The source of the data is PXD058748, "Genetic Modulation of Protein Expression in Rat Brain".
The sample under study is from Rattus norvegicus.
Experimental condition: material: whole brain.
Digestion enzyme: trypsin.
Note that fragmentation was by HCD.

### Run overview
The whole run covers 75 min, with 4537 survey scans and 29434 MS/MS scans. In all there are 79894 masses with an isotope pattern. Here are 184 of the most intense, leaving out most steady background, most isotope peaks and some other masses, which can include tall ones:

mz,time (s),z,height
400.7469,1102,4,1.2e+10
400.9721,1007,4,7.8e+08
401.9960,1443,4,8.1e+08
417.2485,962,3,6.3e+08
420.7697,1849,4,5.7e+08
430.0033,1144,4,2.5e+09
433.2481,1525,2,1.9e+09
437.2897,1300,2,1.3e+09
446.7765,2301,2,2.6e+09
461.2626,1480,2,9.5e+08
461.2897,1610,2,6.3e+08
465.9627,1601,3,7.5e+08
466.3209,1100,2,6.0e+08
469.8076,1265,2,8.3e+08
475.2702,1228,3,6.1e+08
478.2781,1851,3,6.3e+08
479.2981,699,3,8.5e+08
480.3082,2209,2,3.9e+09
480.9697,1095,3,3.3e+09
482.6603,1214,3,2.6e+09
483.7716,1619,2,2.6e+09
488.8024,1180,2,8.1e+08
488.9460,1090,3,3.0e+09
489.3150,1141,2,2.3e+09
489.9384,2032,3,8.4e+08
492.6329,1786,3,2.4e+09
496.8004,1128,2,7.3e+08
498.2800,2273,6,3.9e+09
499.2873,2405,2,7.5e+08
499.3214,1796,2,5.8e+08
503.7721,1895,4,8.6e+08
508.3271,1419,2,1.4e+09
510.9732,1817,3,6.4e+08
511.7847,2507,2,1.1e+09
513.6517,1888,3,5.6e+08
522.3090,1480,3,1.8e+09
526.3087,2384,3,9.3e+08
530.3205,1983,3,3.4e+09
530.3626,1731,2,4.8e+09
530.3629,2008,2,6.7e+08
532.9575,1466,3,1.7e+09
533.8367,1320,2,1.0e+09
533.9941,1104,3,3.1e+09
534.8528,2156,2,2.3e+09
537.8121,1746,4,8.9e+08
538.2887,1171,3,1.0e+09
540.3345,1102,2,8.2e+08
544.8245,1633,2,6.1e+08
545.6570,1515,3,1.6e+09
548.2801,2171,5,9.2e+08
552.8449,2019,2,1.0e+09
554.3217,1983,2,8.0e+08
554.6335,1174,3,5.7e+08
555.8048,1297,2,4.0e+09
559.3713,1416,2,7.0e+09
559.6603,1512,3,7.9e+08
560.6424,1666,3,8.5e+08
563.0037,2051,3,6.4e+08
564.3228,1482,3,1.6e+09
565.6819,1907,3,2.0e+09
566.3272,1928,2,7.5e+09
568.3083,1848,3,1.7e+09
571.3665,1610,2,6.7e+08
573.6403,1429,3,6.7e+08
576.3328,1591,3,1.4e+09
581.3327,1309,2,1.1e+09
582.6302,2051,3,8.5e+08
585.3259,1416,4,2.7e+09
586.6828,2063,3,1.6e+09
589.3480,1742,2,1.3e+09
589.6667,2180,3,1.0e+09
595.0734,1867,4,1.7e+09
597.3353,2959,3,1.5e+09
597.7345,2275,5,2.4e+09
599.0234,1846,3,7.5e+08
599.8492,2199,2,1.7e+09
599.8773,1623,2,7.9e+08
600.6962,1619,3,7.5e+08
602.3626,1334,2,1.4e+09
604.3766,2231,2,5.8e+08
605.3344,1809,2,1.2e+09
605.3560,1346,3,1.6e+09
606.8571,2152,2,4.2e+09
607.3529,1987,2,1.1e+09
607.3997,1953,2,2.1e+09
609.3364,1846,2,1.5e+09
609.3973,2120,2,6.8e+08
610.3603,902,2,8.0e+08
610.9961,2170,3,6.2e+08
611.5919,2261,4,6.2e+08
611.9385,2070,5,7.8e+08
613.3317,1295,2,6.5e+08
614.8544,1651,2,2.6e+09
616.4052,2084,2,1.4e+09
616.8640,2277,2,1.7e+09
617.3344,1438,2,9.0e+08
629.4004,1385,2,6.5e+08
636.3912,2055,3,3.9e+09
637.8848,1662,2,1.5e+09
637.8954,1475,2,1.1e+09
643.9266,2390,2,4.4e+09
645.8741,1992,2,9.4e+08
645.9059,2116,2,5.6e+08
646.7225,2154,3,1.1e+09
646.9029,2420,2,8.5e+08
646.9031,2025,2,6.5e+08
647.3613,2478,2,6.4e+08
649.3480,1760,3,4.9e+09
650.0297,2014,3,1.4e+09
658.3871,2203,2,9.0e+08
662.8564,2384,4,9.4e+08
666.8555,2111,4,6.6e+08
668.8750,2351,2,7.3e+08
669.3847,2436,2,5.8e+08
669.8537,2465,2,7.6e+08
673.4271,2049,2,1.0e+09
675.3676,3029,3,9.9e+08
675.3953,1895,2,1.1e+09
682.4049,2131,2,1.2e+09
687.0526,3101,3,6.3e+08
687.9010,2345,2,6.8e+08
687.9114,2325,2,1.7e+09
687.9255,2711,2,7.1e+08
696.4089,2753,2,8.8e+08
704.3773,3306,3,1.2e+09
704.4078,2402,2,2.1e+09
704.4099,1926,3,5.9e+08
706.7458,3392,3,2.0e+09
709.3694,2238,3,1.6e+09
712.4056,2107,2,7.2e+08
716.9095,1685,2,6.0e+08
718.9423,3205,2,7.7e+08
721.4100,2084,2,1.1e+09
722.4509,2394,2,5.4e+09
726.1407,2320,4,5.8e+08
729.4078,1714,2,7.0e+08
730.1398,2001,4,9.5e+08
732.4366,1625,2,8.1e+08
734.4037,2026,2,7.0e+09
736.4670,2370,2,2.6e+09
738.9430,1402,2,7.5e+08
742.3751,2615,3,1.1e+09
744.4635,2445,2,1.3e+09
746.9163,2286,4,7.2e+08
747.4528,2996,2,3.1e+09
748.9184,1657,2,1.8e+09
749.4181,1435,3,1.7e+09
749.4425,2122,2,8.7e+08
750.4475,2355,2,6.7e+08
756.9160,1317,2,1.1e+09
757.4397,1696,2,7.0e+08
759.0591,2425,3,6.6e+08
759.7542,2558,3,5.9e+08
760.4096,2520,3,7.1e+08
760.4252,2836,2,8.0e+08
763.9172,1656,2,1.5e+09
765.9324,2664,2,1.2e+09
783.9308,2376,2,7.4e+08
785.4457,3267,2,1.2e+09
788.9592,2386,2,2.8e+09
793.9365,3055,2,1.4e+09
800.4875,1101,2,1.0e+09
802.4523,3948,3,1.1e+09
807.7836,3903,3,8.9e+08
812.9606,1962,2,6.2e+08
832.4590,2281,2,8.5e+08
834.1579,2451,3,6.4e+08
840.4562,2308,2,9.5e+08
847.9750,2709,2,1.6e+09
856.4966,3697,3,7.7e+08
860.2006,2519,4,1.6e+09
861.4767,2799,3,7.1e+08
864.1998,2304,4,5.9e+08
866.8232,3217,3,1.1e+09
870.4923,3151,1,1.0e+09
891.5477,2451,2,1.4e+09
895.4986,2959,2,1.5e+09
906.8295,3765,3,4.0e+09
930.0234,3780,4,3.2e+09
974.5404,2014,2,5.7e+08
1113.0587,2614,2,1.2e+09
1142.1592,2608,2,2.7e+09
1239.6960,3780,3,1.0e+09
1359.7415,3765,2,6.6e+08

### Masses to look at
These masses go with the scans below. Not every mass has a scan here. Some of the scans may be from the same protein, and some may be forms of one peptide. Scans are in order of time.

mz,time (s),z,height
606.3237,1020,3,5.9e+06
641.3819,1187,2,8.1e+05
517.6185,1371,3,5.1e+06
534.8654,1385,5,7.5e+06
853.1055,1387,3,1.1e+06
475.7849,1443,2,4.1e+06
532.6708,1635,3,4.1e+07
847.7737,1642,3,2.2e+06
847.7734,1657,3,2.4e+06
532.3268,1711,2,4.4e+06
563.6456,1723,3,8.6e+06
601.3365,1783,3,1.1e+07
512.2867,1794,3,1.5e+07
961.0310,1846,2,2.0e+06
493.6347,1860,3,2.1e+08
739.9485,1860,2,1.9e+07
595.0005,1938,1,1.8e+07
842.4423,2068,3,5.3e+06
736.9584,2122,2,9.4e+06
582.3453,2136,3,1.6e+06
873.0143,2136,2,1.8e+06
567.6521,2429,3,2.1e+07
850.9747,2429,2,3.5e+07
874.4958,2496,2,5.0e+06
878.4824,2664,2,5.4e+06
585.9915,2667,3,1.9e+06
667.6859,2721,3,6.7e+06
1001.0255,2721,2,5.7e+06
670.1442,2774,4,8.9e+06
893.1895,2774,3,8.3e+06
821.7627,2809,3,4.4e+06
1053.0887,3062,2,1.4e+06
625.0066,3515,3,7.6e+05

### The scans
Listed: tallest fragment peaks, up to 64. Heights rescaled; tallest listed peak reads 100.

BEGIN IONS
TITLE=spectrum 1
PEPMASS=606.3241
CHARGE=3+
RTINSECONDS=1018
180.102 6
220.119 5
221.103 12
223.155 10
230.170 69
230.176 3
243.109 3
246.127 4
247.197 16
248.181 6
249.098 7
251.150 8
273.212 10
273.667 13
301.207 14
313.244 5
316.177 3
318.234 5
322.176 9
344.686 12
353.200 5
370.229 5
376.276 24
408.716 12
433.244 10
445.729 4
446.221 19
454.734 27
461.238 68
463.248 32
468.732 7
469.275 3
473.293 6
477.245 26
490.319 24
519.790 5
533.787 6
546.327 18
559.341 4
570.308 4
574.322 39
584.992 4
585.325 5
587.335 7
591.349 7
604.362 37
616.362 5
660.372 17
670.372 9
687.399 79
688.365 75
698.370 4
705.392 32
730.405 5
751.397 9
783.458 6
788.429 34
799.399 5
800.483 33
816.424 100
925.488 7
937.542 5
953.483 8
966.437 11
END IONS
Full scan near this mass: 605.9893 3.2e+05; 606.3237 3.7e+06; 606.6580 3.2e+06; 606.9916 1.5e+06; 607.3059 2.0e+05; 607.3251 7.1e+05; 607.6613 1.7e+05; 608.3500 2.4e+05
Candidate: [TMT6plex]-AC[Carbamidomethyl]INQHLM[Oxidation]NNK[TMT6plex]
Estimated probability: 99%
Close rivals: n/a
From: E3 ubiquitin-protein ligase RNF123 (Rnf123, D3ZXK7)
Assignments: internal HL-CO at 223.155, cleaved tag at 230.170, internal NQ at 243.109, internal HL at 251.150, a1 at 273.212, b1 at 301.207, y1 at 376.276, a2 at 433.244, b2 at 461.238, b6-NH3²⁺ at 468.732, y2-NH3 at 473.293, b6²⁺ at 477.245, y2 at 490.319, b7²⁺ at 533.787, a3 at 546.327, b3 at 574.322, parent-CH4SO³⁺ at 584.992, parent-CH4SO³⁺ iso1 at 585.325, y3-NH3 at 587.335, y3 at 604.362, a4 at 660.372, y4-CH4SO at 687.399, b4 at 688.365, y4 at 751.397, a5 at 788.429, b5-NH3 at 799.399, y5-CH4SO at 800.483, b5 at 816.424, a6 at 925.488, y6-CH4SO at 937.542, b6 at 953.483

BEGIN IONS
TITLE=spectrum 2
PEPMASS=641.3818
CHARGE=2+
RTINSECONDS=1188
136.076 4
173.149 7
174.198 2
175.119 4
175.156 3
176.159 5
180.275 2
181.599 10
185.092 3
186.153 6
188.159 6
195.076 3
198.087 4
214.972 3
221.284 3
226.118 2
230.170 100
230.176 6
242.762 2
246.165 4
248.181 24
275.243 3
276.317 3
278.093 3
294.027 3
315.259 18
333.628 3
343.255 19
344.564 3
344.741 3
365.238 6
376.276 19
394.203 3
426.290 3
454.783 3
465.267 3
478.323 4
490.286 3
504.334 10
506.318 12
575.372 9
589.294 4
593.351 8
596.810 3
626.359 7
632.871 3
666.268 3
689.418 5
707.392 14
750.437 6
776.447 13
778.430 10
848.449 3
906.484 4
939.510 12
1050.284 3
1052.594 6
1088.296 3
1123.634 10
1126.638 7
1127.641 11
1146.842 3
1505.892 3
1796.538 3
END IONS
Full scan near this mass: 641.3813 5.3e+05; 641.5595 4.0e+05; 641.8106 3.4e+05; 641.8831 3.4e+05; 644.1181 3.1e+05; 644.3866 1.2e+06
Candidate: [TMT6plex]-LYSNAQK[TMT6plex]
Estimated probability: 99%
Close rivals: n/a
From: Dynein axonemal assembly factor 9 (Dnaaf9, A0ABK0LQG3)
Assignments: imm. Y at 136.076, cleaved tag at 230.170, a1 at 315.259, b1 at 343.255, y1 at 376.276, a2 at 478.323, y2 at 504.334, b2 at 506.318, y3 at 575.372, b3 at 593.351, parent-NH3²⁺ at 632.871, y4 at 689.418, b4 at 707.392, a5 at 750.437, y5 at 776.447, b5 at 778.430, b6 at 906.484, y6 at 939.510

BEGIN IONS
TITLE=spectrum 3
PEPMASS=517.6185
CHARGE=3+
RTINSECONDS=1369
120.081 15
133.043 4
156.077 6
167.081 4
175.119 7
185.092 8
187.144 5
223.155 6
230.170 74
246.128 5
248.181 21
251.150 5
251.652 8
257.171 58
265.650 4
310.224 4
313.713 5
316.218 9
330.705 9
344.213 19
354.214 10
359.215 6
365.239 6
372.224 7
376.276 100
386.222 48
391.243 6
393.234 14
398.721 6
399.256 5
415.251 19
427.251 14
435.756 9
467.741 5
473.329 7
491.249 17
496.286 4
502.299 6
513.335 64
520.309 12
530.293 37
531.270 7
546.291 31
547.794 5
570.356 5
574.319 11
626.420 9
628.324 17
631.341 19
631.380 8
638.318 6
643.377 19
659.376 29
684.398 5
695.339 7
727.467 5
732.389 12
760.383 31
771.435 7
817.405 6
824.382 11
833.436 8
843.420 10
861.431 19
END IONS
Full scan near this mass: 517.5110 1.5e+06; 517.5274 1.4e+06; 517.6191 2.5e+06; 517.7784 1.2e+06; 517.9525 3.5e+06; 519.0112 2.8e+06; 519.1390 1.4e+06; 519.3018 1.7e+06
Candidate: [TMT6plex]-NM[Oxidation]FGETLHK[TMT6plex]
Estimated probability: 99%
Close rivals: n/a
From: Neurofibromin (Nf1, P97526)
Assignments: imm. F at 120.081, cleaved tag at 230.170, y2²⁺ at 257.171, y3²⁺ at 313.713, a1 at 316.218, b1 at 344.213, y1 at 376.276, b2-CH4SO at 427.251, b2 at 491.249, parent-CH4SO³⁺ at 496.286, y2 at 513.335, b3-CH4SO at 574.319, y3 at 626.420, b4-CH4SO at 631.341, b3 at 638.318, b4 at 695.339, y4 at 727.467, b5-CH4SO at 760.383, b5 at 824.382, b6-CH4SO at 861.431

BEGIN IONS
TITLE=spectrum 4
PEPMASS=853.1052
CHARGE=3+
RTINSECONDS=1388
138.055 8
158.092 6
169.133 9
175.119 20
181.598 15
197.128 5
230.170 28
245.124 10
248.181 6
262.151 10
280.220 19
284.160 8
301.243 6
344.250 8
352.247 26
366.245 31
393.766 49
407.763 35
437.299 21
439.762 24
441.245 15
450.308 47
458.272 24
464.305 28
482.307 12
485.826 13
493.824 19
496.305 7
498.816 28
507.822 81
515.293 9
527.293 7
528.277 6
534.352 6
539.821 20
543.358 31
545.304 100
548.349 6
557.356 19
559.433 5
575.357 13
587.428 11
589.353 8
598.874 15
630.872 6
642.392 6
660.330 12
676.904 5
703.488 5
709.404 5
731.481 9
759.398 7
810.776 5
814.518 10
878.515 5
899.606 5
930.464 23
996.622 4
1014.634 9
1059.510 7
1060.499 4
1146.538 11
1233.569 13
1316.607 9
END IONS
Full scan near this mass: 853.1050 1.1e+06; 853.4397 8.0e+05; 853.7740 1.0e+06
Candidate: [TMT6plex]-K[TMT6plex]GSM[Oxidation]ISVM[Oxidation]SSEGNVDSPVSR
Estimated probability: 99%
Close rivals: n/a
From: Neurofibromin (Nf1, P97526)
Assignments: y1-NH3 at 158.092, y1 at 175.119, cleaved tag at 230.170, y2-NH3 at 245.124, y2 at 262.151, internal SPV at 284.160, b3²⁺ at 366.245, b4²⁺ at 439.762, y4-NH3 at 441.245, y4 at 458.272, b5²⁺ at 496.305, y5-H2O at 527.293, y5-NH3 at 528.277, b6²⁺ at 539.821, y5 at 545.304, a1 at 559.433, b1 at 587.428, b7²⁺ at 589.353, y6 at 660.330, a3 at 703.488, b3 at 731.481, y7 at 759.398, b4-CH4SO at 814.518, b4 at 878.515, y9 at 930.464, b6-CH4SO at 1014.634, y10 at 1059.510, y11 at 1146.538, y12 at 1233.569, y13-CH4SO at 1316.607

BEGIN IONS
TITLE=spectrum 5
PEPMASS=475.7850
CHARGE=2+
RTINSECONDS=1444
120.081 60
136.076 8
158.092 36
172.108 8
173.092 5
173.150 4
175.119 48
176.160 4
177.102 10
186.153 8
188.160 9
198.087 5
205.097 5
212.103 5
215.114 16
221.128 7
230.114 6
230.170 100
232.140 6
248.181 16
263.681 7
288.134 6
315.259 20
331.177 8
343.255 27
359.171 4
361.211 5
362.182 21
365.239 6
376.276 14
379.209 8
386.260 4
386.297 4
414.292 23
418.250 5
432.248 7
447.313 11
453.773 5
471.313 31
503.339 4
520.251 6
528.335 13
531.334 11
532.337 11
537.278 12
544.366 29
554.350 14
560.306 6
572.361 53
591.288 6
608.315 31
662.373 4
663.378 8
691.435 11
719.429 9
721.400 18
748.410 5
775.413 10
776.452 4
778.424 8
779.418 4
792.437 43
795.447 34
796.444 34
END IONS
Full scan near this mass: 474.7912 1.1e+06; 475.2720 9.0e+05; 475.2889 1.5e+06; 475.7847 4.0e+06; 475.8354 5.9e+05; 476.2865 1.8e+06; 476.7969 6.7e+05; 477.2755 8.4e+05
Candidate: [TMT6plex]-LAGTFGR
Estimated probability: 98%
Close rivals: n/a
From: Dynein axonemal assembly factor 9 (Dnaaf9, A0ABK0LQG3)
Assignments: imm. F at 120.081, y1-NH3 at 158.092, y1 at 175.119, internal FG-CO at 177.102, internal FG at 205.097, internal AGT-H2O at 212.103, y2-NH3 at 215.114, internal AGT at 230.114, cleaved tag at 230.170, y2 at 232.140, a1 at 315.259, b1 at 343.255, y3-NH3 at 362.182, y3 at 379.209, a2 at 386.297, b2 at 414.292, b3 at 471.313, y5-NH3 at 520.251, y5 at 537.278, a4 at 544.366, b4-H2O at 554.350, b4 at 572.361, y6-NH3 at 591.288, y6 at 608.315, a5 at 691.435, b5 at 719.429, b6 at 776.452

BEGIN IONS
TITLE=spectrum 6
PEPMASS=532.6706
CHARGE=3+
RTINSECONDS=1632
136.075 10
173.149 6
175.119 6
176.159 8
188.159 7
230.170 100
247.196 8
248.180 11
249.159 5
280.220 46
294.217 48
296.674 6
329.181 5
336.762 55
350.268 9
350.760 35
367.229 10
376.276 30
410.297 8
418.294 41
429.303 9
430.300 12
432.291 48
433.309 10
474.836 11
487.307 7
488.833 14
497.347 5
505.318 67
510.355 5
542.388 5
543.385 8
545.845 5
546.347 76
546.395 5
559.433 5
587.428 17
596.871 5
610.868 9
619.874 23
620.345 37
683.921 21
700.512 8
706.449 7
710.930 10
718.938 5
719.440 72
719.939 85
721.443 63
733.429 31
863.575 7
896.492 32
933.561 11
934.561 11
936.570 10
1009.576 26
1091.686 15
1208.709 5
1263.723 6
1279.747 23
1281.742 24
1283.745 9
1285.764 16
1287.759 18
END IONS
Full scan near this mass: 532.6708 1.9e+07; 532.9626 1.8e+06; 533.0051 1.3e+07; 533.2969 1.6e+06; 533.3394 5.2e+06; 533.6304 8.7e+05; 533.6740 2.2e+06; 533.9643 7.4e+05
Candidate: [TMT6plex]-K[TMT6plex]IYLDEK[TMT6plex]
Estimated probability: 99%
Close rivals: n/a
From: SPARC-like protein 1 (Sparcl1, P24054)
Assignments: imm. Y at 136.075, cleaved tag at 230.170, b1²⁺ at 294.217, b2²⁺ at 350.760, y1 at 376.276, b3²⁺ at 432.291, y2-H2O at 487.307, b4²⁺ at 488.833, y2 at 505.318, b5²⁺ at 546.347, a1 at 559.433, b1 at 587.428, b6²⁺ at 610.868, y3 at 620.345, b2 at 700.512, y4 at 733.429, b3 at 863.575, y5 at 896.492, y6 at 1009.576, b5 at 1091.686

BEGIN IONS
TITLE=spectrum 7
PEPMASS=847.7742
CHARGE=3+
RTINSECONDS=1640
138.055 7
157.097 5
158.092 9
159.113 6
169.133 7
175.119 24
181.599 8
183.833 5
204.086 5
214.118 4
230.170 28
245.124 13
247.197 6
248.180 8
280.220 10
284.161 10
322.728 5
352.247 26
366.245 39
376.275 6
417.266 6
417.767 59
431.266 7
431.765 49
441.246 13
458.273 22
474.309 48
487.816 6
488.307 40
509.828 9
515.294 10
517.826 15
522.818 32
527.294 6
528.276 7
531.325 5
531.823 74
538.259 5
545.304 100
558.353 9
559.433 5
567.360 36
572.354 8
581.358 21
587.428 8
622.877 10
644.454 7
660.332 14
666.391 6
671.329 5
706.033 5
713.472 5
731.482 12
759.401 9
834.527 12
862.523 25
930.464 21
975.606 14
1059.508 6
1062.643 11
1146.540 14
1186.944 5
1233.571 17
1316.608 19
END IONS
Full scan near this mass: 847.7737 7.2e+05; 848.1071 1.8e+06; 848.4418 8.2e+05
Against scan 4, this peptide measures about 15.99 Da lighter. The peaks in common include that scan's y4, y5, y6, y7, y9, y10, y11 and y12. Shifted by that mass, divided by the ion's charge: that scan's b4 to 862.523, b4²⁺ to 431.765, b5²⁺ to 488.307, b6²⁺ to 531.823, b7²⁺ to 581.358.
Candidate: [TMT6plex]-K[TMT6plex]GSMISVM[Oxidation]SSEGNVDSPVSR
Estimated probability: 99%
Close rivals: n/a
From: Neurofibromin (Nf1, P97526)
Assignments: y1-NH3 at 158.092, y1 at 175.119, internal NV at 214.118, cleaved tag at 230.170, y2-NH3 at 245.124, internal SPV at 284.161, b2²⁺ at 322.728, b3²⁺ at 366.245, b4²⁺ at 431.765, y4-NH3 at 441.246, y4 at 458.273, b5²⁺ at 488.307, b6-H2O²⁺ at 522.818, y5-H2O at 527.294, y5-NH3 at 528.276, b6²⁺ at 531.823, y5 at 545.304, a1 at 559.433, b7-H2O²⁺ at 572.354, b7²⁺ at 581.358, b1 at 587.428, b2 at 644.454, y6 at 660.332, b3-H2O at 713.472, b3 at 731.482, y7 at 759.401, a4 at 834.527, b4 at 862.523, y9 at 930.464, b5 at 975.606, y10 at 1059.508, b6 at 1062.643, y11 at 1146.540, y12 at 1233.571, y13-CH4SO at 1316.608

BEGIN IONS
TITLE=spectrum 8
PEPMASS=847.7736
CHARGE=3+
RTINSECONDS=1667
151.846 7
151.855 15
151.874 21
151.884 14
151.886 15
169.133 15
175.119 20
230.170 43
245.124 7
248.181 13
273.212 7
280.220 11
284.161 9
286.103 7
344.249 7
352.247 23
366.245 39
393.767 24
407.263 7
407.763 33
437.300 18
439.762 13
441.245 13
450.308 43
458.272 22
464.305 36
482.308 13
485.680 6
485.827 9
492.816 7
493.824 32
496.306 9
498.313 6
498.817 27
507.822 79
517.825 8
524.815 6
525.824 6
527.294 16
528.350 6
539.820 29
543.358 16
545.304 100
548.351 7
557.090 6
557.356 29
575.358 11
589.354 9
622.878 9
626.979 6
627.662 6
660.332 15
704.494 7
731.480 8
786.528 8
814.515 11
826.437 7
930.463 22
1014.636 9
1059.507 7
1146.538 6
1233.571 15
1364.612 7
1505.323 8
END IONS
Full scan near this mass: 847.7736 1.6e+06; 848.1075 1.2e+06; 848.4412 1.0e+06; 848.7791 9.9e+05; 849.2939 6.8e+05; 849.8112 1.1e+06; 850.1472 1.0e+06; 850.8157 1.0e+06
Same precursor as scan 7 and at about the same time. A modification may sit on another residue here, which would move the fragments between the two sites. Shared peaks include scan 7's y1, y4, y5, y6, y9, y10, y11 and y12.
Candidate: [TMT6plex]-K[TMT6plex]GSM[Oxidation]ISVMSSEGNVDSPVSR
Estimated probability: 99%
Close rivals: n/a
From: Neurofibromin (Nf1, P97526)
Assignments: y1 at 175.119, cleaved tag at 230.170, y2-NH3 at 245.124, internal SPV at 284.161, b3²⁺ at 366.245, b4²⁺ at 439.762, y4-NH3 at 441.245, y4 at 458.272, b5²⁺ at 496.306, y5-H2O at 527.294, b6²⁺ at 539.820, y5 at 545.304, b7²⁺ at 589.354, y6 at 660.332, b3 at 731.480, b4-CH4SO at 814.515, parent-CH4SO³⁺ at 826.437, y9 at 930.463, b6-CH4SO at 1014.636, y10 at 1059.507, y11 at 1146.538, y12 at 1233.571, y13 at 1364.612

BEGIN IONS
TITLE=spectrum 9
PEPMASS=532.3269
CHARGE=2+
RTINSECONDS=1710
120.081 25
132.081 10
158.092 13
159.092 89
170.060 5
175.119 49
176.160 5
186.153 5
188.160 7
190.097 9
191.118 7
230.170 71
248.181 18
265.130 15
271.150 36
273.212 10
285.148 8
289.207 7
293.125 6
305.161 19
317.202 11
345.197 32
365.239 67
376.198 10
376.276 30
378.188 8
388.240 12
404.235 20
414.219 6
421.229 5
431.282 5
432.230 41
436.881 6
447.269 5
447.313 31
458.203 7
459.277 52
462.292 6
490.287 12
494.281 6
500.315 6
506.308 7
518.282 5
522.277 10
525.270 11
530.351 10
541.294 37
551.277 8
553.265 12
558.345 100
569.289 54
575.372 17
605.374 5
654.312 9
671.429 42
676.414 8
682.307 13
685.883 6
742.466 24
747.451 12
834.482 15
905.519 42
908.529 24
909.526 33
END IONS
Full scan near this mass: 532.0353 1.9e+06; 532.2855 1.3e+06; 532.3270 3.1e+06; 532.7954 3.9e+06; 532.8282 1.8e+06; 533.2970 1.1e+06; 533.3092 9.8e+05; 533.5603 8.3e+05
Candidate: [TMT6plex]-SAAVIAFR
Estimated probability: 99%
Close rivals: n/a
From: Neurofibromin (Nf1, P97526)
Assignments: imm. F at 120.081, y1-NH3 at 158.092, y1 at 175.119, cleaved tag at 230.170, a1 at 289.207, y2-NH3 at 305.161, b1 at 317.202, y3-NH3 at 376.198, b2 at 388.240, a3 at 431.282, b3 at 459.277, y4 at 506.308, a4 at 530.351, b4 at 558.345, y5 at 605.374, b5 at 671.429, y6 at 676.414, b6 at 742.466, y7 at 747.451

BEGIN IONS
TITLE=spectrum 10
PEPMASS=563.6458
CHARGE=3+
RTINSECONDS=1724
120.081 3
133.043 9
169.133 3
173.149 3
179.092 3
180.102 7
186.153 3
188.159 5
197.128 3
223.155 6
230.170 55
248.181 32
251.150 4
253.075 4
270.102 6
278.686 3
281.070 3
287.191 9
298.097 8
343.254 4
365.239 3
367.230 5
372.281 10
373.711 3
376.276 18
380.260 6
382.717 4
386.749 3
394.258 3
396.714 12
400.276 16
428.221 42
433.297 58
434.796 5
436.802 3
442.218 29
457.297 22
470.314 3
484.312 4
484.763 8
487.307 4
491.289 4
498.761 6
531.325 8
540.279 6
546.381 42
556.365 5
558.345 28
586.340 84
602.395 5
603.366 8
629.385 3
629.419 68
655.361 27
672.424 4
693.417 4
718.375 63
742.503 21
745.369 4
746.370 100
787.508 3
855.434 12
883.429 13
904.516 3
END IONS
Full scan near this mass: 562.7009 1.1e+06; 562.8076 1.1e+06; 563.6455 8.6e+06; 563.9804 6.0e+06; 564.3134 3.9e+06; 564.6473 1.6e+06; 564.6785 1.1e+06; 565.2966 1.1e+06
Candidate: [TMT6plex]-GLGEC[Carbamidomethyl]HLM[Oxidation]LGK[TMT6plex]
Estimated probability: 99%
Close rivals: n/a
From: SKI3 subunit of superkiller complex (Skic3, D3ZL50)
Assignments: imm. C(cam) at 133.043, internal HL-CO at 223.155, cleaved tag at 230.170, internal HL at 251.150, internal C[Carbamidomethyl]H-CO at 270.102, b1 at 287.191, internal C[Carbamidomethyl]H at 298.097, a2 at 372.281, y1 at 376.276, b2 at 400.276, y2 at 433.297, b6²⁺ at 442.218, b3 at 457.297, b7²⁺ at 498.761, y3 at 546.381, a4 at 558.345, b4 at 586.340, y4-CH4SO at 629.419, y4 at 693.417, a5 at 718.375, y5-CH4SO at 742.503, b5 at 746.370, a6 at 855.434, b6 at 883.429

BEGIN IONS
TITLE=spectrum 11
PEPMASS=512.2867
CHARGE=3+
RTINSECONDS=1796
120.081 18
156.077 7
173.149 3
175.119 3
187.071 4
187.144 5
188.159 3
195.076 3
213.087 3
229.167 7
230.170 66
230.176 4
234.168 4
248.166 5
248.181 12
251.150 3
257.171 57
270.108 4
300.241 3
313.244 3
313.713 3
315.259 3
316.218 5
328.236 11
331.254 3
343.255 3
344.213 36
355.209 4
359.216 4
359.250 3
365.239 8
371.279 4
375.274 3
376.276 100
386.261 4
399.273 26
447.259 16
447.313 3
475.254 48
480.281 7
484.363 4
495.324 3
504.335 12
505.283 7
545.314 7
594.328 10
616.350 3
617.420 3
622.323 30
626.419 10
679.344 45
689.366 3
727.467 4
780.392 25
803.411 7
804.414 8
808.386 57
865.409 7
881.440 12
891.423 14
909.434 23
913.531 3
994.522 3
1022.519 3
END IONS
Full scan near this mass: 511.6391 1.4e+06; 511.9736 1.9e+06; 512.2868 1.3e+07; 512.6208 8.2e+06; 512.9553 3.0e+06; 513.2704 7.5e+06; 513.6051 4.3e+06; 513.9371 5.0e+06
Compared with scan 3, this peptide measures about 16.00 Da lighter. Recurring here: scan 3's b1, y1, y2²⁺, y3, y3²⁺ and y4. Moved by the same mass: scan 3's b2 to 475.254, b3 to 622.323, b4 to 679.344, b5 to 808.386.
Candidate: [TMT6plex]-NMFGETLHK[TMT6plex]
Estimated probability: 99%
Close rivals: n/a
From: Neurofibromin (Nf1, P97526)
Assignments: imm. F at 120.081, internal GE at 187.071, cleaved tag at 230.170, internal LH at 251.150, y2²⁺ at 257.171, y3²⁺ at 313.713, a1 at 316.218, b1 at 344.213, y1-NH3 at 359.250, y1 at 376.276, a2 at 447.259, b2 at 475.254, y2-H2O at 495.324, a3 at 594.328, b3 at 622.323, y3 at 626.419, b4 at 679.344, y4 at 727.467, a5 at 780.392, b5 at 808.386, a6 at 881.440, b6-H2O at 891.423, b6 at 909.434, y6 at 913.531, a7 at 994.522, b7 at 1022.519

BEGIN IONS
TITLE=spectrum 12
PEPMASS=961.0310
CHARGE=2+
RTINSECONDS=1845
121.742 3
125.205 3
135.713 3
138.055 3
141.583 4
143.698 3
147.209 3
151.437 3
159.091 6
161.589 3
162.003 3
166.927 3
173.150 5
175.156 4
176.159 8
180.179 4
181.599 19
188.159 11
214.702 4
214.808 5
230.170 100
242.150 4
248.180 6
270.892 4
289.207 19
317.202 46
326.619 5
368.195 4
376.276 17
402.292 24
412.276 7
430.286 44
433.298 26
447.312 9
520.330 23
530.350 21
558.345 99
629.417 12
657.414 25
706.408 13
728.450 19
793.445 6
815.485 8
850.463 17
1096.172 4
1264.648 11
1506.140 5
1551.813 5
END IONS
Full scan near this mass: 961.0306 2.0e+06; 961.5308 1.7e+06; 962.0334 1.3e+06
Candidate: [TMT6plex]-SLQVASQQGSWSGK[TMT6plex]
Estimated probability: 99%
Close rivals: n/a
From: SKI3 subunit of superkiller complex (Skic3, D3ZL50)
Assignments: imm. W at 159.091, cleaved tag at 230.170, internal LQ at 242.150, a1 at 289.207, b1 at 317.202, y1 at 376.276, a2 at 402.292, b2-H2O at 412.276, b2 at 430.286, y2 at 433.298, y3 at 520.330, a3 at 530.350, b3 at 558.345, a4 at 629.417, b4 at 657.414, y4 at 706.408, b5 at 728.450, y5 at 793.445, b6 at 815.485, y6 at 850.463, y10 at 1264.648

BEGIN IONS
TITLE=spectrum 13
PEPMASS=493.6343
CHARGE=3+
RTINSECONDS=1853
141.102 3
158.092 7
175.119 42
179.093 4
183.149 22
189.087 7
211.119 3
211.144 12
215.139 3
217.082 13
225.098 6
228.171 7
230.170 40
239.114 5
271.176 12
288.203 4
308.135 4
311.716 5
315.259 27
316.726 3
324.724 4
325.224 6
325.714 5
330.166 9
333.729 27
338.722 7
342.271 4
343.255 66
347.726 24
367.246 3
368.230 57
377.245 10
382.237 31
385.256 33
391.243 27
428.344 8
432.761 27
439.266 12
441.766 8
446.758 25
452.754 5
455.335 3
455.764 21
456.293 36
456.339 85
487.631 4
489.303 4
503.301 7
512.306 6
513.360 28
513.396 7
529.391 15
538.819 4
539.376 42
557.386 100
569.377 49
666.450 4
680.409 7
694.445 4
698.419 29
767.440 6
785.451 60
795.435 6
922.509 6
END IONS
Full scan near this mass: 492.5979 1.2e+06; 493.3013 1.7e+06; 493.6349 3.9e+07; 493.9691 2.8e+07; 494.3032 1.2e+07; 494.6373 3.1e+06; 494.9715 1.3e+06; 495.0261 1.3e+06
Candidate: [TMT6plex]-ILTHSELAPLR
Estimated probability: 99%
Close rivals: n/a
From: SPARC-like protein 1 (Sparcl1, P24054)
Assignments: y1-NH3 at 158.092, y1 at 175.119, internal PL-CO at 183.149, internal SE-CO at 189.087, internal TH-CO at 211.119, internal PL at 211.144, internal LT at 215.139, internal SE at 217.082, internal HS at 225.098, cleaved tag at 230.170, internal TH at 239.114, y2-NH3 at 271.176, y2 at 288.203, a1 at 315.259, internal SEL at 330.166, b4-H2O²⁺ at 338.722, b1 at 343.255, b4²⁺ at 347.726, y3-H2O at 367.246, y3-NH3 at 368.230, b5-H2O²⁺ at 382.237, y3 at 385.256, b5²⁺ at 391.243, a2 at 428.344, y4-NH3 at 439.266, b6-H2O²⁺ at 446.758, y8-H2O²⁺ at 452.754, b6²⁺ at 455.764, y4 at 456.293, b2 at 456.339, parent-H2O³⁺ at 487.631, b7-H2O²⁺ at 503.301, b7²⁺ at 512.306, a3 at 529.391, b8-H2O²⁺ at 538.819, b3-H2O at 539.376, b3 at 557.386, y5 at 569.377, a4 at 666.450, y6-H2O at 680.409, b4 at 694.445, y6 at 698.419, y7-H2O at 767.440, y7 at 785.451, y8 at 922.509

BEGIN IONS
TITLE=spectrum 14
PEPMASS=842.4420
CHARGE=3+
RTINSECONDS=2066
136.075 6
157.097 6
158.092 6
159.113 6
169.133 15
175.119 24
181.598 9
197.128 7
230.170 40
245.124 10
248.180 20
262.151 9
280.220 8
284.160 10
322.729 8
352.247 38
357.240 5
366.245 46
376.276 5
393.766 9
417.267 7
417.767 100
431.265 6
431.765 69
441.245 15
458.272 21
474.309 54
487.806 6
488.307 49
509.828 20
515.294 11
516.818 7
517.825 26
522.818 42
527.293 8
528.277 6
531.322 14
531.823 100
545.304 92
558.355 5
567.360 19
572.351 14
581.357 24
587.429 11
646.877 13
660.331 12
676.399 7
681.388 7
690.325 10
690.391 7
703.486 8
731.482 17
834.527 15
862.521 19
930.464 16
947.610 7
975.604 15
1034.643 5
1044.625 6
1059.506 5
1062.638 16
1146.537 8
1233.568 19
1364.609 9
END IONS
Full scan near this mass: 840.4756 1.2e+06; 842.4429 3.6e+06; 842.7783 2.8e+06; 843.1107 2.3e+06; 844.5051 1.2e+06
Compared with scan 8, this peptide measures about 15.99 Da lighter. Recurring here: that scan's y4, y5, y6, y9, y10, y11, y12 and y13. Shifted by that mass, divided by the ion's charge: that scan's b4²⁺ to 431.765, b5²⁺ to 488.307, b6²⁺ to 531.823, b7²⁺ to 581.357.
Candidate: [TMT6plex]-K[TMT6plex]GSMISVMSSEGNVDSPVSR
Estimated probability: 99%
Close rivals: n/a
From: Neurofibromin (Nf1, P97526)
Assignments: y1-NH3 at 158.092, internal PV-CO at 169.133, y1 at 175.119, internal PV at 197.128, cleaved tag at 230.170, y2-NH3 at 245.124, y2 at 262.151, internal SPV at 284.160, b2²⁺ at 322.729, b3-H2O²⁺ at 357.240, b3²⁺ at 366.245, b4²⁺ at 431.765, y4-NH3 at 441.245, y4 at 458.272, b5²⁺ at 488.307, b6-H2O²⁺ at 522.818, y5-H2O at 527.293, y5-NH3 at 528.277, b6²⁺ at 531.823, y5 at 545.304, b7-H2O²⁺ at 572.351, b7²⁺ at 581.357, b1 at 587.429, b8²⁺ at 646.877, y6 at 660.331, b9-H2O²⁺ at 681.388, b9²⁺ at 690.391, a3 at 703.486, b3 at 731.482, a4 at 834.527, b4 at 862.521, y9 at 930.464, a5 at 947.610, b5 at 975.604, a6 at 1034.643, b6-H2O at 1044.625, y10 at 1059.506, b6 at 1062.638, y11 at 1146.537, y12 at 1233.568, y13 at 1364.609

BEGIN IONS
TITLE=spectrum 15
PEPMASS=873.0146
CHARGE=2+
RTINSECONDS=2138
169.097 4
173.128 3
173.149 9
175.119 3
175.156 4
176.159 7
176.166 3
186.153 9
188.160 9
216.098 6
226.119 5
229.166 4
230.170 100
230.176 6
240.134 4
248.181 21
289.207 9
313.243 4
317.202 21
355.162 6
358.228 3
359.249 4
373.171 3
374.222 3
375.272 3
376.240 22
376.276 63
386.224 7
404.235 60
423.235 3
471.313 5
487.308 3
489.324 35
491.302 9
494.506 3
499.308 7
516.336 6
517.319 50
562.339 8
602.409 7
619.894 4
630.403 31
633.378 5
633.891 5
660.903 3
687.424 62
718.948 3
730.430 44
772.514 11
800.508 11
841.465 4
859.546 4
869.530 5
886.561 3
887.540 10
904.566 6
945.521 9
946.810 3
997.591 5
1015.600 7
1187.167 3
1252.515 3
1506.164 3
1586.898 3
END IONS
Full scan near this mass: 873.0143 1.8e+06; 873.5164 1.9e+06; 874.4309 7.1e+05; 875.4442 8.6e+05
Candidate: [TMT6plex]-SSLLGISQPAADK[TMT6plex]
Estimated probability: 99%
Close rivals: n/a
From: Family with sequence similarity 217, member B (Fam217b, D3ZSF0)
Assignments: internal PA at 169.097, internal SQ at 216.098, internal QP at 226.119, cleaved tag at 230.170, internal PAA at 240.134, a1 at 289.207, b1 at 317.202, internal PAAD at 355.162, y1-NH3 at 359.249, a2 at 376.240, y1 at 376.276, b2-H2O at 386.224, b2 at 404.235, a3 at 489.324, y2 at 491.302, b3-H2O at 499.308, b3 at 517.319, y3 at 562.339, a4 at 602.409, b4 at 630.403, y4 at 633.378, b5 at 687.424, y5 at 730.430, a6 at 772.514, b6 at 800.508, y6-NH3 at 841.465, a7 at 859.546, b7-H2O at 869.530, b7 at 887.540, y7 at 945.521, b8-H2O at 997.591, b8 at 1015.600

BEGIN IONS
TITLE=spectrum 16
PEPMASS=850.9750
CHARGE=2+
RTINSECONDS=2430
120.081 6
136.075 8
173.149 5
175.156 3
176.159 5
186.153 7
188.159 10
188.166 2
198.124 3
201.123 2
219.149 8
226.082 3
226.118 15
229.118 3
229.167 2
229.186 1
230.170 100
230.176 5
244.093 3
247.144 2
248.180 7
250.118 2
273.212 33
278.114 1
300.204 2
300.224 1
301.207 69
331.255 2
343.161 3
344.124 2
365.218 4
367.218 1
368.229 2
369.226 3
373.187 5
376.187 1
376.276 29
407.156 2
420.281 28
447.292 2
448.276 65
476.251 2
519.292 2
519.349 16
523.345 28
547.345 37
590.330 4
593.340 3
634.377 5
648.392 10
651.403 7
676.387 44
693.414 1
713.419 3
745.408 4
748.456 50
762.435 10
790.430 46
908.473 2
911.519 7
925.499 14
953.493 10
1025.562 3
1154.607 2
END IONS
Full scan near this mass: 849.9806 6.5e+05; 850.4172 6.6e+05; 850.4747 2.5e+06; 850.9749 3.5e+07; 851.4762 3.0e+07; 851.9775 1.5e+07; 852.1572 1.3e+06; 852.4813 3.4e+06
Candidate: [TMT6plex]-AFVENYPQFK[TMT6plex]
Estimated probability: 99%
Close rivals: n/a
From: Vacuolar protein sorting-associated protein 45 (Vps45, O08700)
Assignments: imm. F at 120.081, imm. Y at 136.075, internal PQ-CO at 198.124, internal VE-CO at 201.123, internal FV-CO at 219.149, internal EN-H2O at 226.082, internal PQ at 226.118, internal VE at 229.118, cleaved tag at 230.170, internal EN at 244.093, internal FV at 247.144, internal NY-CO at 250.118, a1 at 273.212, internal NY at 278.114, b1 at 301.207, internal VEN at 343.161, internal PQF at 373.187, internal FVE at 376.187, y1 at 376.276, internal ENY at 407.156, a2 at 420.281, b2 at 448.276, a3 at 519.349, y2 at 523.345, b3 at 547.345, y3-NH3 at 634.377, a4 at 648.392, y3 at 651.403, b4 at 676.387, y4 at 748.456, a5 at 762.435, b5 at 790.430, y5 at 911.519, a6 at 925.499, b6 at 953.493, y6 at 1025.562, y7 at 1154.607

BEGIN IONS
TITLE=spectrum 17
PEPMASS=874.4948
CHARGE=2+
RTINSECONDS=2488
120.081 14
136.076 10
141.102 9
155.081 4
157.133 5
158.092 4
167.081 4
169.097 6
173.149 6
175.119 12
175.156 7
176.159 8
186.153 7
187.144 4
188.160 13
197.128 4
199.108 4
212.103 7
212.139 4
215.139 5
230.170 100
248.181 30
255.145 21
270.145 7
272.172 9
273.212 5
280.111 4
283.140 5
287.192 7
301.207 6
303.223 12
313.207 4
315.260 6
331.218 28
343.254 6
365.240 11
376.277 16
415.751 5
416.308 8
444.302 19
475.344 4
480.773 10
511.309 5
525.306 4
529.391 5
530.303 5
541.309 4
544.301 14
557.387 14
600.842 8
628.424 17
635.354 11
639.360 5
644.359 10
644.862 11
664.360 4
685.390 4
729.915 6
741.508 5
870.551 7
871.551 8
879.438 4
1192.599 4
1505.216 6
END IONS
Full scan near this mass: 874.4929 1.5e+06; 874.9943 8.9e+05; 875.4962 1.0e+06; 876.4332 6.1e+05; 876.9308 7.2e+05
Candidate: [TMT6plex]-TILALEYSSPATPR
Estimated probability: 99%
Close rivals: n/a
From: XK-related protein 7 (Xkr7, Q5GH56)
Assignments: imm. Y at 136.076, y1-NH3 at 158.092, y1 at 175.119, cleaved tag at 230.170, y2-NH3 at 255.145, internal PAT at 270.145, y2 at 272.172, a1 at 303.223, b1 at 331.218, a2 at 416.308, b2 at 444.302, a3 at 529.391, y5 at 541.309, b3 at 557.387, b4 at 628.424, b5 at 741.508, b6 at 870.551

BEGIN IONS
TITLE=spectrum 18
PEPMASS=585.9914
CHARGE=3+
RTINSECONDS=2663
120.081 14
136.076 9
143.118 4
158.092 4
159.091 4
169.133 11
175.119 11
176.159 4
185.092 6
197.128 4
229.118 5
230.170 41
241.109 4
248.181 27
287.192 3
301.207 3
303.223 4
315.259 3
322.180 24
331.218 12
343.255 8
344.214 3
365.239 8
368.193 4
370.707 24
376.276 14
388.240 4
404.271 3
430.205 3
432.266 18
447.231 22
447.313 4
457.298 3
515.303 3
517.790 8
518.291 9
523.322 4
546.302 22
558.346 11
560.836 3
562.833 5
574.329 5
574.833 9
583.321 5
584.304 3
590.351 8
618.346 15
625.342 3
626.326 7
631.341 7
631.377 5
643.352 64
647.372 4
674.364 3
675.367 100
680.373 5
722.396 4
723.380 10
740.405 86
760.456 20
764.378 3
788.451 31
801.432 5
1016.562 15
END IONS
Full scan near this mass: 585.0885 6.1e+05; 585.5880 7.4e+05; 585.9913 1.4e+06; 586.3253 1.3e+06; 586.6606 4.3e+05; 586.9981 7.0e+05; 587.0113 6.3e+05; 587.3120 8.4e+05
Candidate: [TMT6plex]-TTWGILDPPVGNTR
Estimated probability: 99%
Close rivals: n/a
From: Protein phosphatase 6, regulatory subunit 3 (Ppp6r3, A0ABK0LZ23)
Assignments: y1-NH3 at 158.092, imm. W at 159.091, internal PV-CO at 169.133, y1 at 175.119, internal PV at 197.128, internal LD at 229.118, cleaved tag at 230.170, a1 at 303.223, y6²⁺ at 322.180, b1 at 331.218, internal PVGN at 368.193, y7²⁺ at 370.707, a2 at 404.271, y4-NH3 at 430.205, b2 at 432.266, y4 at 447.231, y5 at 546.302, a3 at 590.351, b3 at 618.346, y6-H2O at 625.342, y6-NH3 at 626.326, y6 at 643.352, a4 at 647.372, b4 at 675.367, y7-H2O at 722.396, y7-NH3 at 723.380, y7 at 740.405, a5 at 760.456, b5 at 788.451, b7 at 1016.562

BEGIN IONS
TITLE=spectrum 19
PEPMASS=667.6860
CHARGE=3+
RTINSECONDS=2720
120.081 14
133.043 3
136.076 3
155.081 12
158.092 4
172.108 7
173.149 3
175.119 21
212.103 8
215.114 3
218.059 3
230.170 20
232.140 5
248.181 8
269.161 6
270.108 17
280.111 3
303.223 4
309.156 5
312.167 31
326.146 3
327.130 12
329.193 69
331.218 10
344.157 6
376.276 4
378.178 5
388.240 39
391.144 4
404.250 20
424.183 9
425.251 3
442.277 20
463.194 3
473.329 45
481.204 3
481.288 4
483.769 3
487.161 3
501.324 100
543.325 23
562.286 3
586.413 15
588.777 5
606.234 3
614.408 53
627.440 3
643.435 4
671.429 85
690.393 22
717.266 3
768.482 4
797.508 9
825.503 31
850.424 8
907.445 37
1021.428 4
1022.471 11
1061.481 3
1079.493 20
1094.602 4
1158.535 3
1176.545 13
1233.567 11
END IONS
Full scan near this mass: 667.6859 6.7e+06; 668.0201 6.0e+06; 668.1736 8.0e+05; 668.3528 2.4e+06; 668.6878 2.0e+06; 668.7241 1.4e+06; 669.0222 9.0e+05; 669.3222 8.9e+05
Candidate: [TMT6plex]-TGLLGPGPGDGC[Carbamidomethyl]FTLPGR
Estimated probability: 99%
Close rivals: n/a
From: Splicing regulator ARVCF (Arvcf, B4F7F3)
Assignments: imm. F at 120.081, imm. C(cam) at 133.043, internal GP at 155.081, y1-NH3 at 158.092, y1 at 175.119, internal GPG at 212.103, y2-NH3 at 215.114, internal GC[Carbamidomethyl] at 218.059, cleaved tag at 230.170, y2 at 232.140, internal PGD at 270.108, a1 at 303.223, internal GPGP at 309.156, y3-NH3 at 312.167, internal GPGD at 327.130, y3 at 329.193, b1 at 331.218, b2 at 388.240, internal PGPGD at 424.183, y4-NH3 at 425.251, y4 at 442.277, a3 at 473.329, internal PGPGDG at 481.204, internal PGDGC[Carbamidomethyl] at 487.161, b3 at 501.324, y5 at 543.325, a4 at 586.413, y11²⁺ at 588.777, b4 at 614.408, a5 at 643.435, b5 at 671.429, y6 at 690.393, b6 at 768.482, a7 at 797.508, b7 at 825.503, y7 at 850.424, y8 at 907.445, y9 at 1022.471, y10-H2O at 1061.481, y10 at 1079.493, b10 at 1094.602, y11-H2O at 1158.535, y11 at 1176.545, y12 at 1233.567

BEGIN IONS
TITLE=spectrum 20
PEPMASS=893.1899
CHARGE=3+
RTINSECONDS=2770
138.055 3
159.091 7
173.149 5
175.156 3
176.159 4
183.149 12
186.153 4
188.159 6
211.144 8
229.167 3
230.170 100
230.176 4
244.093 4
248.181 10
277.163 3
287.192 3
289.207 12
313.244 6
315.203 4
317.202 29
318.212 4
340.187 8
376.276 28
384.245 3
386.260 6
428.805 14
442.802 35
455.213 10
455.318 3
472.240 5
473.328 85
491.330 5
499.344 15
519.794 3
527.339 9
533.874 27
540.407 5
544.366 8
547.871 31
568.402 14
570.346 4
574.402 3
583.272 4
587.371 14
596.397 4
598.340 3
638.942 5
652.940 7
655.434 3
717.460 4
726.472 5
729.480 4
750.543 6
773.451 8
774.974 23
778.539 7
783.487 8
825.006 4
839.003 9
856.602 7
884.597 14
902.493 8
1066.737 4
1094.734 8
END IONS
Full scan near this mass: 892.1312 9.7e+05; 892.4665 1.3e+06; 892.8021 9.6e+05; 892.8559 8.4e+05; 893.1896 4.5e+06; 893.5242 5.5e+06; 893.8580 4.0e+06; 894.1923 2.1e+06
Candidate: [TMT6plex]-SPLK[TMT6plex]PLPLEDQVEWNPK[TMT6plex]
Estimated probability: 99%
Close rivals: n/a
From: Lysophosphatidic acid phosphatase type 6 (Acp6, F6Q1U6)
Assignments: imm. W at 159.091, internal PL-CO at 183.149, internal PL at 211.144, cleaved tag at 230.170, internal DQ at 244.093, a1 at 289.207, b1 at 317.202, internal PLE at 340.187, y1 at 376.276, a2 at 386.260, b4²⁺ at 442.802, internal PLED at 455.213, y2-H2O at 455.318, y2 at 473.328, b5²⁺ at 491.330, a3 at 499.344, b3 at 527.339, b6²⁺ at 547.871, internal PLK[TMT6plex] at 568.402, y3-NH3 at 570.346, internal PLEDQ at 583.272, y3 at 587.371, b7²⁺ at 596.397, b8²⁺ at 652.940, b9²⁺ at 717.460, y4 at 773.451, b10²⁺ at 774.974, internal PLK[TMT6plex]PL at 778.539, b11²⁺ at 839.003, a4 at 856.602, b4 at 884.597, y5 at 902.493, a6 at 1066.737, b6 at 1094.734

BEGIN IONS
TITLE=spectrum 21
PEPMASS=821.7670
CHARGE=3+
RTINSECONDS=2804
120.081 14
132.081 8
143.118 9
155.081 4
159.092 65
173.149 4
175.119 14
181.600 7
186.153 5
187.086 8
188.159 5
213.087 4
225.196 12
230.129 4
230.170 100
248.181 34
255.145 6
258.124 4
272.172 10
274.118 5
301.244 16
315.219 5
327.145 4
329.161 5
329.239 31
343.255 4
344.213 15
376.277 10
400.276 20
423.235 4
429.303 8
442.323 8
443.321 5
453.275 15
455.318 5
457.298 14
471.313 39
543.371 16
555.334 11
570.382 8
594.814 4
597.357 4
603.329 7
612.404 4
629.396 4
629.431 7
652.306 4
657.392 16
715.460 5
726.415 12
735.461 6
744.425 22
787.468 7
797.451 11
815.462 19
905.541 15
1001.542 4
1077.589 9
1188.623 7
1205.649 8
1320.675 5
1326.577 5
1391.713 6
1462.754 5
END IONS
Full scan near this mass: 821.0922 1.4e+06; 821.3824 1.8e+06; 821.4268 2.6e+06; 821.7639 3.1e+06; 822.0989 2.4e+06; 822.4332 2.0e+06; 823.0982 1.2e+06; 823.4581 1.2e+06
Candidate: [TMT6plex]-VAAWSAWAADQGDFEK[TMT6plex]PR
Estimated probability: 99%
Close rivals: n/a
From: Epidermal growth factor receptor kinase substrate 8 (Eps8, F1M3L7)
Assignments: imm. F at 120.081, imm. W at 159.092, y1 at 175.119, internal AW-CO at 230.129, cleaved tag at 230.170, y2-NH3 at 255.145, internal AW at 258.124, y2 at 272.172, internal WS at 274.118, a1 at 301.244, y3²⁺ at 315.219, internal AAW at 329.161, b1 at 329.239, b2 at 400.276, a3 at 443.321, y5²⁺ at 453.275, internal K[TMT6plex]P at 455.318, b3 at 471.313, y8-NH3²⁺ at 594.814, y8²⁺ at 603.329, y3-NH3 at 612.404, a4 at 629.396, y3 at 629.431, b4 at 657.392, b5-H2O at 726.415, b5 at 744.425, a6 at 787.468, b6-H2O at 797.451, b6 at 815.462, y5 at 905.541, b7 at 1001.542, y7 at 1077.589, y8-NH3 at 1188.623, y8 at 1205.649, y9 at 1320.675, y10 at 1391.713, y11 at 1462.754

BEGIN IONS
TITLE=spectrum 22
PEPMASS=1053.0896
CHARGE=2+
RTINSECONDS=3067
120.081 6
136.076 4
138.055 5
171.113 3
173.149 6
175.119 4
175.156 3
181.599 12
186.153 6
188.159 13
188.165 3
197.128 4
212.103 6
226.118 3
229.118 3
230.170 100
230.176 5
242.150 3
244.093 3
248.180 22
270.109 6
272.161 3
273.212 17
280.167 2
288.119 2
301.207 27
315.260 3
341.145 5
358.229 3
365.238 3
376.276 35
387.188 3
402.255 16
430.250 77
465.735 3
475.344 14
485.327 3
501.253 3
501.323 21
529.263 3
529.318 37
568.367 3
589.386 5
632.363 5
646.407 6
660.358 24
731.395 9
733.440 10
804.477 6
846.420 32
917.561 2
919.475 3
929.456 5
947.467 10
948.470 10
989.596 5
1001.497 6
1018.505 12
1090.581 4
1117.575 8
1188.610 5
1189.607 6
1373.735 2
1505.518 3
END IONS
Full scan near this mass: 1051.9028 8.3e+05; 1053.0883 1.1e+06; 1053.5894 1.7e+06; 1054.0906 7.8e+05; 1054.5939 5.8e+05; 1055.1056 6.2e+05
Candidate: [TMT6plex]-AEVMADTAVALASGNVK[TMT6plex]
Estimated probability: 99%
Close rivals: n/a
From: Neurofibromin (Nf1, P97526)
Assignments: internal AV at 171.113, internal EV at 229.118, cleaved tag at 230.170, internal AVA at 242.150, internal ADT-H2O at 270.109, internal TAV at 272.161, a1 at 273.212, internal ADT at 288.119, b1 at 301.207, y1 at 376.276, internal DTAV at 387.188, a2 at 402.255, b2 at 430.250, y2 at 475.344, a3 at 501.323, b3 at 529.318, y3 at 589.386, a4 at 632.363, y4 at 646.407, b4 at 660.358, b5 at 731.395, y5 at 733.440, y6 at 804.477, b6 at 846.420, y7 at 917.561, a7 at 919.475, b7-H2O at 929.456, b7 at 947.467, b7 iso1 at 948.470, b8 at 1018.505, b9 at 1117.575, b10 at 1188.610, b10 iso1 at 1189.607

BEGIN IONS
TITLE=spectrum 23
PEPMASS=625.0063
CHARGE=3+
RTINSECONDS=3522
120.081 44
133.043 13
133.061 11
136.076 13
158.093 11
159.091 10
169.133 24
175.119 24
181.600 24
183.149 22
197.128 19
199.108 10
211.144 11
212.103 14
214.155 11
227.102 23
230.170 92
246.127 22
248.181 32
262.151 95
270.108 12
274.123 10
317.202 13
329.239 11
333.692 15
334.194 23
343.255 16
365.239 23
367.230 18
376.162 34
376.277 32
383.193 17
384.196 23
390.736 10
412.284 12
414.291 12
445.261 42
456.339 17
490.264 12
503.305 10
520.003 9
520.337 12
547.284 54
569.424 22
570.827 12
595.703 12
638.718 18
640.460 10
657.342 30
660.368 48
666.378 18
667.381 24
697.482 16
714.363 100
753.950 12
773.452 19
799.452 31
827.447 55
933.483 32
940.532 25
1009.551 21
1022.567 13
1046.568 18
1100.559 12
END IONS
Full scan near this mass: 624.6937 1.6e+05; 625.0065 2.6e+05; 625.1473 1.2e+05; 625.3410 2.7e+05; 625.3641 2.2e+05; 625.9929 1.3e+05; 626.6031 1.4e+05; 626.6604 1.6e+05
Candidate: [TMT6plex]-SQPDGILC[Carbamidomethyl]ILGIDSR
Estimated probability: 99%
Close rivals: n/a
From: Dynein axonemal assembly factor 9 (Dnaaf9, A0ABK0LQG3)
Assignments: imm. C(cam) at 133.043, y1-NH3 at 158.093, y1 at 175.119, cleaved tag at 230.170, y2 at 262.151, internal PDG at 270.108, b1 at 317.202, internal PDGI at 383.193, b2 at 445.261, y4 at 490.264, y5 at 547.284, b4 at 657.342, y6 at 660.368, b5 at 714.363, y7 at 773.452, a6 at 799.452, b6 at 827.447, y8 at 933.483, b7 at 940.532, y9 at 1046.568, b8 at 1100.559

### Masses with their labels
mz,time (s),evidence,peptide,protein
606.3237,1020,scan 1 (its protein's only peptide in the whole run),[TMT6plex]-AC[Carbamidomethyl]INQHLM[Oxidation]NNK[TMT6plex],Rnf123 (rests on one peptide)
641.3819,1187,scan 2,[TMT6plex]-LYSNAQK[TMT6plex],Dnaaf9
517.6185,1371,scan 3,[TMT6plex]-NM[Oxidation]FGETLHK[TMT6plex],Nf1
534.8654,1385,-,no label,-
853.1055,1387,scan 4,[TMT6plex]-K[TMT6plex]GSM[Oxidation]ISVM[Oxidation]SSEGNVDSPVSR,Nf1
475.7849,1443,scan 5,[TMT6plex]-LAGTFGR,Dnaaf9
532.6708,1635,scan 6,[TMT6plex]-K[TMT6plex]IYLDEK[TMT6plex],Sparcl1
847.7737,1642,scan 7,[TMT6plex]-K[TMT6plex]GSMISVM[Oxidation]SSEGNVDSPVSR,Nf1
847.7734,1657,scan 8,[TMT6plex]-K[TMT6plex]GSM[Oxidation]ISVMSSEGNVDSPVSR,Nf1
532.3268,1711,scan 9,[TMT6plex]-SAAVIAFR,Nf1
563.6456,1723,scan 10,[TMT6plex]-GLGEC[Carbamidomethyl]HLM[Oxidation]LGK[TMT6plex],Skic3
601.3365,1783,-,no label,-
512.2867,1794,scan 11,[TMT6plex]-NMFGETLHK[TMT6plex],Nf1
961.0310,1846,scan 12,[TMT6plex]-SLQVASQQGSWSGK[TMT6plex],Skic3
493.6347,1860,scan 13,[TMT6plex]-ILTHSELAPLR,Sparcl1
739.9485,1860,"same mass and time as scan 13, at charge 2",[TMT6plex]-ILTHSELAPLR,Sparcl1
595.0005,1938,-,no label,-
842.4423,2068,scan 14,[TMT6plex]-K[TMT6plex]GSMISVMSSEGNVDSPVSR,Nf1
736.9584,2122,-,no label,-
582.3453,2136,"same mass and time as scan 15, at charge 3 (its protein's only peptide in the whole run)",[TMT6plex]-SSLLGISQPAADK[TMT6plex],Fam217b (rests on one peptide)
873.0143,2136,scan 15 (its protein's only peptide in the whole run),[TMT6plex]-SSLLGISQPAADK[TMT6plex],Fam217b (rests on one peptide)
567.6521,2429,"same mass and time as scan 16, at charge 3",[TMT6plex]-AFVENYPQFK[TMT6plex],Vps45
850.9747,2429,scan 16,[TMT6plex]-AFVENYPQFK[TMT6plex],Vps45
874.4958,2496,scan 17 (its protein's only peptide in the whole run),[TMT6plex]-TILALEYSSPATPR,Xkr7 (rests on one peptide)
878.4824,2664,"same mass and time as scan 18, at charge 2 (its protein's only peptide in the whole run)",[TMT6plex]-TTWGILDPPVGNTR,Ppp6r3 (rests on one peptide)
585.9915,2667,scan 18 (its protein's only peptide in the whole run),[TMT6plex]-TTWGILDPPVGNTR,Ppp6r3 (rests on one peptide)
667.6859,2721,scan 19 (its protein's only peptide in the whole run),[TMT6plex]-TGLLGPGPGDGC[Carbamidomethyl]FTLPGR,Arvcf (rests on one peptide)
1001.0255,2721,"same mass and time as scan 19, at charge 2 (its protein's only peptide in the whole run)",[TMT6plex]-TGLLGPGPGDGC[Carbamidomethyl]FTLPGR,Arvcf (rests on one peptide)
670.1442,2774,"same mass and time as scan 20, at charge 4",[TMT6plex]-SPLK[TMT6plex]PLPLEDQVEWNPK[TMT6plex],Acp6
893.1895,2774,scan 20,[TMT6plex]-SPLK[TMT6plex]PLPLEDQVEWNPK[TMT6plex],Acp6
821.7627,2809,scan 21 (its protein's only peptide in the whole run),[TMT6plex]-VAAWSAWAADQGDFEK[TMT6plex]PR,Eps8 (rests on one peptide)
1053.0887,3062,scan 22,[TMT6plex]-AEVMADTAVALASGNVK[TMT6plex],Nf1
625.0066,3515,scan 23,[TMT6plex]-SQPDGILC[Carbamidomethyl]ILGIDSR,Dnaaf9

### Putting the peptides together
- Scans 2, 5 and 23: 3 peptides of Dynein axonemal assembly factor 9 (Dnaaf9, A0ABK0LQG3). These scans cover residues 16-22, 45-59 and 673-679 of its 1187 residues.
- Scans 3, 4, 7, 8, 9, 11, 14 and 22: 4 peptides of Neurofibromin (Nf1, P97526). These scans cover residues 441-449, 876-895, 2009-2025 and 2153-2160 of its 2820 residues.
- Scans 6 and 13: 2 peptides of SPARC-like protein 1 (Sparcl1, P24054). These scans cover residues 529-535 and 577-587 of its 634 residues.
- Scans 10 and 12: 2 peptides of SKI3 subunit of superkiller complex (Skic3, D3ZL50). These scans cover residues 671-681 and 1425-1438 of its 1563 residues.